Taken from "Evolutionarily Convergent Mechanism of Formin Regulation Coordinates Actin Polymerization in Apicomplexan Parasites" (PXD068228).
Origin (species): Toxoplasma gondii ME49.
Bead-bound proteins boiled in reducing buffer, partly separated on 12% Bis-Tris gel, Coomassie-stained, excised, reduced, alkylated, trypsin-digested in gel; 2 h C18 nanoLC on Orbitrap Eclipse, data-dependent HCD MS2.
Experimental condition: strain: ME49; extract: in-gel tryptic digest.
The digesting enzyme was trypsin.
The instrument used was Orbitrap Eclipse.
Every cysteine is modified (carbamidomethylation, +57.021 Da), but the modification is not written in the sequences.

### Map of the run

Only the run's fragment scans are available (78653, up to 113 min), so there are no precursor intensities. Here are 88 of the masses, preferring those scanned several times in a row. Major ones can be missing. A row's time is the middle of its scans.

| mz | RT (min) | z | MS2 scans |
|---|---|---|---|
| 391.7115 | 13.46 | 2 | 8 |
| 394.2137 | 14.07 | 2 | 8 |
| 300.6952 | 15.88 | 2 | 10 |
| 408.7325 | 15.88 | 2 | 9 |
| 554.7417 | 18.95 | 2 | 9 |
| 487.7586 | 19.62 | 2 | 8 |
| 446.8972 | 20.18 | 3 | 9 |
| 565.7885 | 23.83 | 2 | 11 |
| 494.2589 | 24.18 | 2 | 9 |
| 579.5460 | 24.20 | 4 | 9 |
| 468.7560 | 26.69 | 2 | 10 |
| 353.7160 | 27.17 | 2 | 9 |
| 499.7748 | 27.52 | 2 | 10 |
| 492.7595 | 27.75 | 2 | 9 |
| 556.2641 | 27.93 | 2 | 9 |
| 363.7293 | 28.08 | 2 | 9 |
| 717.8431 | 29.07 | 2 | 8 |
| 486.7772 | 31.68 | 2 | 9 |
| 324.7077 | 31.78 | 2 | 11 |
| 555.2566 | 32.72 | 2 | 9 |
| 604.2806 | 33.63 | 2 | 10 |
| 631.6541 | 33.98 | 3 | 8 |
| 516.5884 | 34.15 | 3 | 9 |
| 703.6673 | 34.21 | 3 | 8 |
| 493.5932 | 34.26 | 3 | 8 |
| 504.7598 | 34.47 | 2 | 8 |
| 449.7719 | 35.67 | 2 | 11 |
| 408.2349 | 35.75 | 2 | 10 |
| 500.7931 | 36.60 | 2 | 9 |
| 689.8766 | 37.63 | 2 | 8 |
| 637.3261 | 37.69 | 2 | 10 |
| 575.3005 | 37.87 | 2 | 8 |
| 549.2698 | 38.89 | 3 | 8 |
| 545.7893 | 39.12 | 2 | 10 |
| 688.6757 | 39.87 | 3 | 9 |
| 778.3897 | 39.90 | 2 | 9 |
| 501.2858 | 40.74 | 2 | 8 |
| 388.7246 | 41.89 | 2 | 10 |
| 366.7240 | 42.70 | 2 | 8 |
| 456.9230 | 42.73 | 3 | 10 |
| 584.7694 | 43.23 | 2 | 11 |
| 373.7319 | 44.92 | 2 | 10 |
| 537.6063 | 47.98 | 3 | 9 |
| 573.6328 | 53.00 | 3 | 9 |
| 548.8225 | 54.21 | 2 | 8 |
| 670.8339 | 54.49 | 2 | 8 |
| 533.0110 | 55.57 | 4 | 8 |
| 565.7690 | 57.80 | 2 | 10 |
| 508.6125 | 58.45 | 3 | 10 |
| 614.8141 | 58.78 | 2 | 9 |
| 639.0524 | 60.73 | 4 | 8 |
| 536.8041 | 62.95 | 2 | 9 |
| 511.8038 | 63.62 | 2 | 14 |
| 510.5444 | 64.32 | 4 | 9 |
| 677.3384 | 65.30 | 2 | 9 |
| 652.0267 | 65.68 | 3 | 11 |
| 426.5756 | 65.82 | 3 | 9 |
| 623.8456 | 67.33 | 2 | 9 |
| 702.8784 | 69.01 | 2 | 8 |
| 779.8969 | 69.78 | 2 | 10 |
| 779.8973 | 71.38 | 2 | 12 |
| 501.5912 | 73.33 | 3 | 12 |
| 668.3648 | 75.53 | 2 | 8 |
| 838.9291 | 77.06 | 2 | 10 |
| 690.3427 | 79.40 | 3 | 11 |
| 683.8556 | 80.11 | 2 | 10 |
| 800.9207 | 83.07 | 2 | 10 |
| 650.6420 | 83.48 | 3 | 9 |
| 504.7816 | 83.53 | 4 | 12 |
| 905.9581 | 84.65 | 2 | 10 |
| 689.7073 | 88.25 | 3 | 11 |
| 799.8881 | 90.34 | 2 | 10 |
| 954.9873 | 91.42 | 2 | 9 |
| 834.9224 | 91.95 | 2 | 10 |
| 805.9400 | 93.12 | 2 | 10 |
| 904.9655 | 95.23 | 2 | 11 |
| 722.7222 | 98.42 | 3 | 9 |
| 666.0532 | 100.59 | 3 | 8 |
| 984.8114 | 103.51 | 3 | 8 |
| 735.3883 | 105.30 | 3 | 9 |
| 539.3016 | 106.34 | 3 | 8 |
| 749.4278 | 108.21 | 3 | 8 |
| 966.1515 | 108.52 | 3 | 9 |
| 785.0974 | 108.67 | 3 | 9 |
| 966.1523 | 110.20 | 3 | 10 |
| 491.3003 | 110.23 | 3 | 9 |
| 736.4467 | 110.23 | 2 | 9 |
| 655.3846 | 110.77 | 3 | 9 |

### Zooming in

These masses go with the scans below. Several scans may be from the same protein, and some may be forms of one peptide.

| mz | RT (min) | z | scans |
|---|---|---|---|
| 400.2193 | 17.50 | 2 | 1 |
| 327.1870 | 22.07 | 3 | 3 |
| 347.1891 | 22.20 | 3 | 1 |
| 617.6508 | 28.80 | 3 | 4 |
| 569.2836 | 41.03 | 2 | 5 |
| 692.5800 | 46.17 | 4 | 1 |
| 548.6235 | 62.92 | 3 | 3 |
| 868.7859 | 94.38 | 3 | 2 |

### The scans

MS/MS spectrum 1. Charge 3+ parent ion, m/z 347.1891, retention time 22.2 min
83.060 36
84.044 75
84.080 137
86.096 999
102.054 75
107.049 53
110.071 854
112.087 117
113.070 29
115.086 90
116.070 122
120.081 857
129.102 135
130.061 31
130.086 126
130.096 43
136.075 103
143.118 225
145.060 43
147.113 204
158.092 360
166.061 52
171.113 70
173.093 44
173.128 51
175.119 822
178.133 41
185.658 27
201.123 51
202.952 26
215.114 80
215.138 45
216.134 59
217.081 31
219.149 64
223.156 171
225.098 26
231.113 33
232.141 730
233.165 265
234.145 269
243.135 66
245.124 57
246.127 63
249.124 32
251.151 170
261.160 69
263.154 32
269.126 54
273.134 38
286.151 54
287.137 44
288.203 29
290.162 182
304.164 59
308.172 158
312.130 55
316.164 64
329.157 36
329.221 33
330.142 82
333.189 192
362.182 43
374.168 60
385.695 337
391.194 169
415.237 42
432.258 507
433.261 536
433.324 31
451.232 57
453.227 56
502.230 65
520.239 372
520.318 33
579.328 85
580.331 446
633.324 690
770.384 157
What each peak is: imm L/I = 86.10, imm H = 110.07, y1+ = 175.12, y5+ = 633.32, y4+ = 520.24, y1-NH3+ = 158.09, y6++ = 385.70, internal GI-CO = 143.12, internal IH-CO = 223.16, internal IH = 251.15, y3+ = 391.19, internal GIH = 308.17, y6+ = 770.38, a2+ = 129.10, imm R-NH3 = 112.09, imm E = 102.05, imm E-H2O = 84.04, internal GI = 171.11, internal LE = 243.14, y4-H2O+ = 502.23, y3-NH3+ = 374.17, y2+ = 304.16, y2-H2O+ = 286.15, internal LE-CO = 215.14, y2-NH3+ = 287.14, b5+ = 520.32, internal ES = 217.08
Leading candidate: VGIHLESER
Chance of being right: 0.99
Next best: none close

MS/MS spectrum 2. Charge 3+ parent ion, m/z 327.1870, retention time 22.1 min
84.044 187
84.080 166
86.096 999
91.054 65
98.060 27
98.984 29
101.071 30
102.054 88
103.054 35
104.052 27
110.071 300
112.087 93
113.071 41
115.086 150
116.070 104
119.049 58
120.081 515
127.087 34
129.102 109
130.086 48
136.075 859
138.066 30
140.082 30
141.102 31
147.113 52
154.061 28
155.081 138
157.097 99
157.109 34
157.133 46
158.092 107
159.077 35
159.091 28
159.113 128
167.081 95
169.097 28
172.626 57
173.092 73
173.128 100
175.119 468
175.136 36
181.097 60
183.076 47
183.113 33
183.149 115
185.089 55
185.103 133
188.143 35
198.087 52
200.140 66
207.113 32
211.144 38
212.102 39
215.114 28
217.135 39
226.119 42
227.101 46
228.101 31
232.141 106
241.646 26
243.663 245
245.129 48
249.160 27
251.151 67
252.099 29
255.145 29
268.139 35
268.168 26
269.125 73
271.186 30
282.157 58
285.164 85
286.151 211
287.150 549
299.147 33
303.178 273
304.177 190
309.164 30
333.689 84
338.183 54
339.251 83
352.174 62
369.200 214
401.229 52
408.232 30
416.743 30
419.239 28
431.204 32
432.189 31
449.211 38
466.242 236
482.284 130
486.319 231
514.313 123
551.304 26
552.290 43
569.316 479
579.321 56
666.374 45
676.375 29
What each peak is: imm L/I = 86.10, imm Y = 136.08, b2-NH3+ = 287.15, imm F = 120.08, y1+ = 175.12, y2+ = 303.18, y3+ = 466.24, a4+ = 486.32, y2-NH3+ = 286.15, b2+ = 304.18, imm Q-NH3 = 84.04, b4+ = 514.31, internal PL-CO = 183.15, y1-NH3+ = 158.09, imm R-NH3 = 112.09, y4+ = 579.32, b3+ = 401.23, y3-NH3+ = 449.21, internal PL = 211.14, y1-H2O+ = 157.11, imm Q = 101.07, y6-NH3++ = 408.23, y6++ = 416.74, y5+ = 676.38
Leading candidate: FRPLYQR
Chance of being right: 0.99
Next best: none close

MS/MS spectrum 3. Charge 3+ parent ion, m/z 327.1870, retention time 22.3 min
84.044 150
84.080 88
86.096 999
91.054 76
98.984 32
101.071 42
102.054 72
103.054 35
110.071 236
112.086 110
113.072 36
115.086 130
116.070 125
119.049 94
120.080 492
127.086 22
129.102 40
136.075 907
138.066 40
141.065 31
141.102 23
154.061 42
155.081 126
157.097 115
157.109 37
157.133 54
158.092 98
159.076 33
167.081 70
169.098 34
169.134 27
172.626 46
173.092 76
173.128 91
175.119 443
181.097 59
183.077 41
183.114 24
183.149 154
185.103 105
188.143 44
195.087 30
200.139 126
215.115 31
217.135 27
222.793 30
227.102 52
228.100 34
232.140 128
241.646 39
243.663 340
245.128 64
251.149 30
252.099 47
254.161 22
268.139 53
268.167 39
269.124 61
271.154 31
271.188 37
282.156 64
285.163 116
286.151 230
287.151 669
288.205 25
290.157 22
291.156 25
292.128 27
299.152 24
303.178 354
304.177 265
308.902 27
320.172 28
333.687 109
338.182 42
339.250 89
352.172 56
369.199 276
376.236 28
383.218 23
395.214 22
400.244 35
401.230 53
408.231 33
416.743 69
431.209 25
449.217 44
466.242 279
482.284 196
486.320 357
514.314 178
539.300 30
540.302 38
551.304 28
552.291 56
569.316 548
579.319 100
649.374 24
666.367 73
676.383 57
The same precursor as scan 2 and at about the same time. Recurring here: scan 2's b2+, b3+, b4+, y1+, y2+, y3+, y5+ and y6++.
What each peak is: imm L/I = 86.10, imm Y = 136.08, b2-NH3+ = 287.15, imm F = 120.08, y1+ = 175.12, a4+ = 486.32, y2+ = 303.18, y3+ = 466.24, b2+ = 304.18, y2-NH3+ = 286.15, b4+ = 514.31, imm Q-NH3 = 84.04, imm R-NH3 = 112.09, y1-NH3+ = 158.09, y6++ = 416.74, y5+ = 676.38, b3+ = 401.23, y3-NH3+ = 449.22, imm Q = 101.07, y1-H2O+ = 157.11, y6-NH3++ = 408.23, internal YQ = 292.13, b3-H2O+ = 383.22, internal RP = 254.16
Leading candidate: FRPLYQR
Chance of being right: 0.99
Next best: none close
Apparently also in the isolation window: EAIPSLHGR/3 at m/z 327.18, with y2+ = 232.14, y3+ = 369.20, y4+ = 482.28, y5+ = 569.32, y6+ = 666.37

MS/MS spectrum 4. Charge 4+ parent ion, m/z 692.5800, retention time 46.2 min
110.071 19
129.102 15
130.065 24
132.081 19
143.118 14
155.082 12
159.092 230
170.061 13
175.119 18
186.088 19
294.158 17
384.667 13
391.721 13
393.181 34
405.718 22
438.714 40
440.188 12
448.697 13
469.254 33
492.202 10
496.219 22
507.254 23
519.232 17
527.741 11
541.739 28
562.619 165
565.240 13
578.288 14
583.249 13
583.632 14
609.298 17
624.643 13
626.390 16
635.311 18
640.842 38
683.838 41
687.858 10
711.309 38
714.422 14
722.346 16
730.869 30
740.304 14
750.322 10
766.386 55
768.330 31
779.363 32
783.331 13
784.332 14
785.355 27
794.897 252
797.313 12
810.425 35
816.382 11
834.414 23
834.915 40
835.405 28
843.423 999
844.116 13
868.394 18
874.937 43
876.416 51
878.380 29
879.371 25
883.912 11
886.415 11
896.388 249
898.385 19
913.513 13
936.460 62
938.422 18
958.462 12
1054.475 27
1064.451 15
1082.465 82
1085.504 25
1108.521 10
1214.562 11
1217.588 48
What each peak is: y18++ = 843.42, y17++ = 794.90, b9+ = 896.39, imm W = 159.09, y18+++ = 562.62, b10+ = 1082.47, y19++ = 936.46, y16++ = 766.39, y10+ = 876.42, y13+ = 1217.59, y10++ = 438.71, y18-NH3++ = 834.92, b7+ = 711.31, internal PGASR = 469.25, y9+ = 779.36, b8+ = 768.33, y15++ = 730.87, b9-H2O+ = 878.38, b10++ = 541.74, a10+ = 1054.48, b9-NH3+ = 879.37, y18-H2O++ = 834.41, y5+ = 507.25, b5+ = 496.22, internal QG = 186.09, imm H = 110.07, a9+ = 868.39, y1+ = 175.12, y7+ = 635.31, b3+ = 294.16, y13++ = 609.30, y8+ = 722.35, b10-H2O+ = 1064.45, a2+ = 129.10, y6+ = 578.29, b8++ = 384.67, b9++ = 448.70, b6+ = 583.25, y19+++ = 624.64, b6-H2O+ = 565.24, internal PG = 155.08, b9-NH3++ = 440.19, b8-H2O+ = 750.32
Leading candidate: VGHSDSQGQWPGASRPPFPGSGAGSSTR
Chance of being right: 0.99
Next best: none close

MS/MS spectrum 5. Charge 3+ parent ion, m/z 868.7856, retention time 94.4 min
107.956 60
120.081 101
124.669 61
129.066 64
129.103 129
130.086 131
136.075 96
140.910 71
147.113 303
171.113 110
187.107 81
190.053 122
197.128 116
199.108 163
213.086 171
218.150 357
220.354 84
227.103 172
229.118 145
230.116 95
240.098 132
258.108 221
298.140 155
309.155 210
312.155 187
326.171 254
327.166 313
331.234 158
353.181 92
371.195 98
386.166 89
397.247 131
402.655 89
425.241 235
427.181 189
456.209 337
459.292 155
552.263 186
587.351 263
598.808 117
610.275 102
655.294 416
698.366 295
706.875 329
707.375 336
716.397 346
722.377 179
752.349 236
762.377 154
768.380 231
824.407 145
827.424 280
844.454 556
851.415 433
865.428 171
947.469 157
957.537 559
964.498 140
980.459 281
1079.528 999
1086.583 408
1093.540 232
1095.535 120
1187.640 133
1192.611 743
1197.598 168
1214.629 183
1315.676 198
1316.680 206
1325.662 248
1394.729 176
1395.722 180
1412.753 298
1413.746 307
What each peak is: b10+ = 1079.53, b11+ = 1192.61, y8+ = 957.54, y7+ = 844.45, b8+ = 851.42, internal PEAELD = 655.29, y9+ = 1086.58, y2+ = 218.15, y6+ = 716.40, internal PTQE = 456.21, y12++ isotope = 707.38, y12++ = 706.88, internal PTQ = 327.17, y12+ isotope = 1413.75, y1+ = 147.11, y12+ = 1412.75, y12-NH3++ = 698.37, y7-NH3+ = 827.42, y5+ = 587.35, internal PDL = 326.17, b4+ = 425.24, internal QE = 258.11, internal PTQ-H2O = 309.16, y11+ isotope = 1316.68, y11+ = 1315.68, internal PEAE = 427.18, b3+ = 312.16, internal PDLPE = 552.26, y10+ = 1214.63, y12-NH3+ = 1395.72, b7+ = 722.38, y12-H2O+ = 1394.73, internal PE = 227.10, internal PD = 213.09, internal PT = 199.11, y3+ = 331.23, y4+ = 459.29, internal PEA = 298.14, internal DL = 229.12, b9+ = 964.50, internal QE-H2O = 240.10, a4+ = 397.25, y1-NH3+ = 130.09, y1-H2O+ = 129.10, b2+ = 197.13, internal PT-CO = 171.11, internal QEL = 371.20, internal QEL-H2O = 353.18, internal QEQ = 386.17
Leading candidate: VPDLPEAELDLPTQELQEQQLAK
Chance of being right: 0.99
Next best: none close

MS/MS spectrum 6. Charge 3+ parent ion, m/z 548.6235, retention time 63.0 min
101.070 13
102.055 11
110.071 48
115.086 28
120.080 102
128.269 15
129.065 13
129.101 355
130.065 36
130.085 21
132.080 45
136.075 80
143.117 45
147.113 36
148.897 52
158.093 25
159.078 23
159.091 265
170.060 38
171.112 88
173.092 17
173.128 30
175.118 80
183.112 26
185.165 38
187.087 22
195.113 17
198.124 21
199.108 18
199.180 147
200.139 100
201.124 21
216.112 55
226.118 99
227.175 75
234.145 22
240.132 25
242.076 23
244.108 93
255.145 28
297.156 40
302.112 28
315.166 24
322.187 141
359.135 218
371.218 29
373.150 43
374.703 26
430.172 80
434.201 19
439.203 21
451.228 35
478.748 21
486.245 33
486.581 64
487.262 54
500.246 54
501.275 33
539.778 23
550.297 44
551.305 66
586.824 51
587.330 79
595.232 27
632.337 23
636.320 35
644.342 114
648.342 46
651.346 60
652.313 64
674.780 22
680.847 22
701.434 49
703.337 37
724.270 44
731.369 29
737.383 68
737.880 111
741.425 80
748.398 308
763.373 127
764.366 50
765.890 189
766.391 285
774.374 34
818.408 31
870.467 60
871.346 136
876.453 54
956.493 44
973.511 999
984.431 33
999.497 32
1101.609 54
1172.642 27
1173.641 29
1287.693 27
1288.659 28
What each peak is: y8+ = 973.51, y6+ = 748.40, y13++ isotope = 766.39, imm W = 159.09, internal GWD = 359.14, y13++ = 765.89, y2+ = 322.19, y11++ = 644.34, y12++ isotope = 737.88, imm F = 120.08, internal AK = 200.14, y3++ = 226.12, internal GW = 244.11, b2+ = 171.11, internal GWDA = 430.17, y1+ = 175.12, y12++ = 737.38, y9++ = 551.31, y5+ = 651.35, internal GW-CO = 216.11, y7+ = 876.45, y9+ = 1101.61, y8++ = 487.26, y10++ = 586.82, a2+ = 143.12, y4+ = 550.30, y8-NH3+ = 956.49, internal WDA = 373.15, y3+ = 451.23, internal TV-CO = 173.13, y6-NH3+ = 731.37, y10+ isotope = 1173.64, internal WD = 302.11, y10+ = 1172.64, internal TV-H2O = 183.11, y6++ = 374.70, y1-NH3+ = 158.09, internal DAK = 315.17, y8-NH3++ = 478.75, internal TV = 201.12, y3-NH3+ = 434.20, internal PT = 199.11, imm Q = 101.07, imm E = 102.06
Leading candidate: IGWDAKPQPTVEFR
Chance of being right: 0.99
Next best: none close

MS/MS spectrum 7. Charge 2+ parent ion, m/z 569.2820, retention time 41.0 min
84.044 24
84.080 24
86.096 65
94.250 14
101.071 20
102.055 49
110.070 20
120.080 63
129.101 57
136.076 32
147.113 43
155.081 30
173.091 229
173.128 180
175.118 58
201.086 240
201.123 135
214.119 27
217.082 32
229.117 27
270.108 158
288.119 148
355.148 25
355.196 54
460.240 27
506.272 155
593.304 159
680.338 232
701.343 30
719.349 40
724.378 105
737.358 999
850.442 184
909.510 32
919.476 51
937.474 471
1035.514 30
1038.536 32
What each peak is: y7+ = 737.36, y9+ = 937.47, b2+ = 201.09, y6+ = 680.34, a2+ = 173.09, y8+ = 850.44, internal SL-CO = 173.13, y5+ = 593.30, b3-H2O+ = 270.11, y4+ = 506.27, b3+ = 288.12, internal SL = 201.12, imm L/I = 86.10, imm F = 120.08, y1+ = 175.12, imm E = 102.06, y7-H2O+ = 719.35, internal ES = 217.08, y9-H2O++ = 460.24, imm E-H2O = 84.04
Leading candidate: AESLGSSPFSR
Chance of being right: 0.99
Next best: none close

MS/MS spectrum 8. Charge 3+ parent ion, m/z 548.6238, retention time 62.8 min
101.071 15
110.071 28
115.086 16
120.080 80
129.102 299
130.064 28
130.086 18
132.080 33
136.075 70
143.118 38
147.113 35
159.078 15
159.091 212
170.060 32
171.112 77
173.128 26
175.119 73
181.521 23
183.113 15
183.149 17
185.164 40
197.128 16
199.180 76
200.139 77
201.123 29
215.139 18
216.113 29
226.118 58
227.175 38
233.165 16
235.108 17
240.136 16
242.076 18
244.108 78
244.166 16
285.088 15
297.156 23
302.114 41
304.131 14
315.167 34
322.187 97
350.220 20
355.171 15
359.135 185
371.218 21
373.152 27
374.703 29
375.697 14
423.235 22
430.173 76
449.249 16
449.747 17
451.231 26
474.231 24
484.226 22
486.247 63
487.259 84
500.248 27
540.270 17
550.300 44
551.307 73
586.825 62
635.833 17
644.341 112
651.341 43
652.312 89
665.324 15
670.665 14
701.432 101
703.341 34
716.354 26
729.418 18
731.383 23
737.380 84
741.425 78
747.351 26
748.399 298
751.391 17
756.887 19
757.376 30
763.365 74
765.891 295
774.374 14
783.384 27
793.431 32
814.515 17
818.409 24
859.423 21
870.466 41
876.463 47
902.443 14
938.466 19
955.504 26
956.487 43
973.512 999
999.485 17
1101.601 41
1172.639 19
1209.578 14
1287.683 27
Same precursor as scan 6 and at about the same time. Recurring here: scan 6's y8++, y9+, y9++, y10+, y10++, y11++, y12++ and y13++.
What each peak is: y8+ = 973.51, y6+ = 748.40, y13++ = 765.89, imm W = 159.09, internal GWD = 359.14, y11++ = 644.34, y2+ = 322.19, y12++ = 737.38, y8++ = 487.26, imm F = 120.08, internal GW = 244.11, internal AK = 200.14, b2+ = 171.11, internal GWDA = 430.17, y9++ = 551.31, y1+ = 175.12, y10++ = 586.83, y3++ = 226.12, y7+ = 876.46, y4+ = 550.30, y5+ = 651.34, y8-NH3+ = 956.49, y9+ = 1101.60, internal WD = 302.11, a2+ = 143.12, internal DAK = 315.17, y13-NH3++ = 757.38, internal TV = 201.12, internal GW-CO = 216.11, y6++ = 374.70, internal WDA = 373.15, y11+ = 1287.68, internal TV-CO = 173.13, y8-H2O+ = 955.50, y3+ = 451.23, y6-NH3+ = 731.38, y7-NH3+ = 859.42, y13-H2O++ = 756.89, y10+ = 1172.64, y11-NH3++ = 635.83, imm Q = 101.07, internal TV-H2O = 183.11, b7-H2O++ = 375.70
Leading candidate: IGWDAKPQPTVEFR
Chance of being right: 0.99
Next best: none close

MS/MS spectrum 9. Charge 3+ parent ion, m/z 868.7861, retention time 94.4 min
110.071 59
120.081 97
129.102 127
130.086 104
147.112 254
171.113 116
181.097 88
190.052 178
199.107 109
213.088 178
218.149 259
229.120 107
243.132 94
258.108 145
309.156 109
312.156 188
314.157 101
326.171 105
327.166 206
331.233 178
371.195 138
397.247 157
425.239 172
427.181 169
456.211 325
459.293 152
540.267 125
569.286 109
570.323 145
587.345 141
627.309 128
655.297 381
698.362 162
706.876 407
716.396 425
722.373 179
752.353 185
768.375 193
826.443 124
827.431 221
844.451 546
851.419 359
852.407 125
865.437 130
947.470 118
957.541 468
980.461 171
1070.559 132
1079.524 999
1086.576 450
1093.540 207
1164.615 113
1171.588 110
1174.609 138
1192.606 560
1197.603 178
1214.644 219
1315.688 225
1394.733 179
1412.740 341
The same precursor as scan 5 and at about the same time. Shared peaks include that scan's y6+, y7+, y8+, y9+, y10+, y11+, y12+ and y12++.
What each peak is: b10+ = 1079.52, b11+ = 1192.61, y7+ = 844.45, y8+ = 957.54, y9+ = 1086.58, y6+ = 716.40, y12++ = 706.88, internal PEAELD = 655.30, b8+ = 851.42, y12+ = 1412.74, internal PTQE = 456.21, y2+ = 218.15, y1+ = 147.11, y11+ = 1315.69, y7-NH3+ = 827.43, y10+ = 1214.64, internal PTQ = 327.17, b3+ = 312.16, b7+ = 722.37, y12-H2O+ = 1394.73, y3+ = 331.23, y10-NH3+ = 1197.60, internal PD = 213.09, b4+ = 425.24, internal PEAE = 427.18, y12-NH3++ = 698.36, a4+ = 397.25, y4+ = 459.29, y5-NH3+ = 570.32, internal QE = 258.11, y5+ = 587.35, internal QEL = 371.20, b11-H2O+ = 1174.61, y1-H2O+ = 129.10, internal PEAEL = 540.27, y7-H2O+ = 826.44, internal PT-CO = 171.11, a11+ = 1164.62, internal PTQ-H2O = 309.16, internal PT = 199.11, internal DL = 229.12, internal PDL = 326.17, y1-NH3+ = 130.09, internal EL = 243.13, internal PT-H2O = 181.10
Leading candidate: VPDLPEAELDLPTQELQEQQLAK
Chance of being right: 0.99
Next best: none close

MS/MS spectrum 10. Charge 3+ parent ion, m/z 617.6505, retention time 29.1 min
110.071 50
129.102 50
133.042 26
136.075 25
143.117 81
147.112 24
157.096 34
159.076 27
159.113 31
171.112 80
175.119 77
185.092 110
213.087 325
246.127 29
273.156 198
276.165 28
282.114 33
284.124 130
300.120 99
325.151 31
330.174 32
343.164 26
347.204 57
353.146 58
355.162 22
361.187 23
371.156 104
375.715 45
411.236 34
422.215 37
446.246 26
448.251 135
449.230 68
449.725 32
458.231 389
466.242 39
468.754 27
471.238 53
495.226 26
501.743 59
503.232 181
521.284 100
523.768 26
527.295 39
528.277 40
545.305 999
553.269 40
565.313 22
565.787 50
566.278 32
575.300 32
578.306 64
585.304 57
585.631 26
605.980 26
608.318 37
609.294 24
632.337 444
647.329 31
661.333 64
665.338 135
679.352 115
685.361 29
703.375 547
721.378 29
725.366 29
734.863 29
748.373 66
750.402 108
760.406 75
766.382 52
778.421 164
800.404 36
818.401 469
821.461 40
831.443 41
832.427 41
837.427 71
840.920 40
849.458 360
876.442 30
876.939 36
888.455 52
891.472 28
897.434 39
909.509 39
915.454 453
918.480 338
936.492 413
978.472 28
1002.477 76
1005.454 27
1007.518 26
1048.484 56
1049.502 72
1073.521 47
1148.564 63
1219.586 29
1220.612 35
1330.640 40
What each peak is: y5+ = 545.31, y7+ = 703.38, y8+ = 818.40, y9+ = 915.45, y6+ = 632.34, b11+ = 936.49, y9++ = 458.23, b10+ = 849.46, b11-H2O+ = 918.48, internal PD = 213.09, y5++ = 273.16, b9+ = 778.42, y4+ = 448.25, b8+ = 665.34, internal PDA = 284.12, internal SP = 185.09, internal ASPD = 371.16, b6+ = 521.28, internal SPD = 300.12, a2+ = 143.12, b2+ = 171.11, y1+ = 175.12, y10+ = 1002.48, b9-H2O+ = 760.41, y9-H2O++ = 449.23, b7+ = 578.31, b13+ = 1148.56, y10++ = 501.74, y3+ = 347.20, b13-H2O++ = 565.79, imm H = 110.07, internal GV-CO = 129.10, y11+ = 1073.52, b10-H2O+ = 831.44, y5-NH3+ = 528.28, a10+ = 821.46, y18++ = 840.92, y5-H2O+ = 527.30, y9-H2O+ = 897.43, y19++ isotope = 876.94, internal GV = 157.10, y3-NH3+ = 330.17, b8-H2O+ = 647.33, y19++ = 876.44, y7-H2O+ = 685.36, y15-H2O++ = 725.37, y2+ = 276.17, b11++ = 468.75, internal AS = 159.08
Leading candidate: VAGGVHGSLASPDASPTATR
Chance of being right: 0.99
Next best: none close

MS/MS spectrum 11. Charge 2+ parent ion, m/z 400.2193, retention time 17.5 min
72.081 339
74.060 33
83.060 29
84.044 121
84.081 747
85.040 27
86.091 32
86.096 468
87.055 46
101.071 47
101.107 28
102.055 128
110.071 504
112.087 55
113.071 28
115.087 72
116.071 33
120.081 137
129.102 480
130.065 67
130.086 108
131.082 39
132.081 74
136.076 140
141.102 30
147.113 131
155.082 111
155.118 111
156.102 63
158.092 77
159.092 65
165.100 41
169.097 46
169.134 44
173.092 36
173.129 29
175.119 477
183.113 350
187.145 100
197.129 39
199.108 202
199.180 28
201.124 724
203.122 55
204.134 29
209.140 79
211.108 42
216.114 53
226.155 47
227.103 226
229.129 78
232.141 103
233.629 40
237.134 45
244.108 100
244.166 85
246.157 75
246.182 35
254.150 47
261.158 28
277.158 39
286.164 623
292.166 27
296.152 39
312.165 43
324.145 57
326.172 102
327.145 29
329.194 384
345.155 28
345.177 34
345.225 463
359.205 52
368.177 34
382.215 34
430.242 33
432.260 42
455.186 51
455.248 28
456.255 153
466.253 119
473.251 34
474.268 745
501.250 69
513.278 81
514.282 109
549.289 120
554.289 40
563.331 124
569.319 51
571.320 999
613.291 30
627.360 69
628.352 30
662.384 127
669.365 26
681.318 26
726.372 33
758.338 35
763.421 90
What each peak is: y5+ = 571.32, y4+ = 474.27, a2+ = 201.12, y5++ = 286.16, y1+ = 175.12, y3+ = 345.23, imm V = 72.08, y4-H2O+ = 456.26, a1+ = 102.06, imm E-H2O = 84.04, b3+ = 326.17, y2-NH3+ = 229.13, y1-NH3+ = 158.09, y2+ = 246.16, imm R-NH3 = 112.09, b2-H2O+ = 211.11, b5+ = 554.29, y5-H2O++ = 277.16
Leading candidate: EVPEVAR
Chance of being right: 0.95
Next best: none close

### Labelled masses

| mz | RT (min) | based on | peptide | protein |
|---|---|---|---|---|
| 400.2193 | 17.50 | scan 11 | EVPEVAR | DUF803 domain-containing protein (S8EUE6) |
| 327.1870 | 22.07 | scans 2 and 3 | FRPLYQR | DUF803 domain-containing protein (S8EUE6) |
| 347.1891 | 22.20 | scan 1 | VGIHLESER | DUF803 domain-containing protein (S8EUE6) |
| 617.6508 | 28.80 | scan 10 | VAGGVHGSLASPDASPTATR | DUF803 domain-containing protein (S8EUE6) |
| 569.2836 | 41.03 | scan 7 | AESLGSSPFSR | DUF803 domain-containing protein (S8EUE6) |
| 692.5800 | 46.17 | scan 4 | VGHSDSQGQWPGASRPPFPGSGAGSSTR | DUF803 domain-containing protein (S8EUE6) |
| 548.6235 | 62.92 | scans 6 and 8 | IGWDAKPQPTVEFR | DUF803 domain-containing protein (S8EUE6) |
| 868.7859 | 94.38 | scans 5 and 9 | VPDLPEAELDLPTQELQEQQLAK | DUF803 domain-containing protein (S8EUE6) |

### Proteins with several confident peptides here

- Scans 1, 2, 3, 4, 5, 6, 7, 8, 9, 10 and 11: 8 peptides of DUF803 domain-containing protein (TGME49_312622, S8EUE6). These scans cover residues 174-182, 556-578, 601-607, 664-681, 719-746, 757-770 and 777-796 of its 814 residues.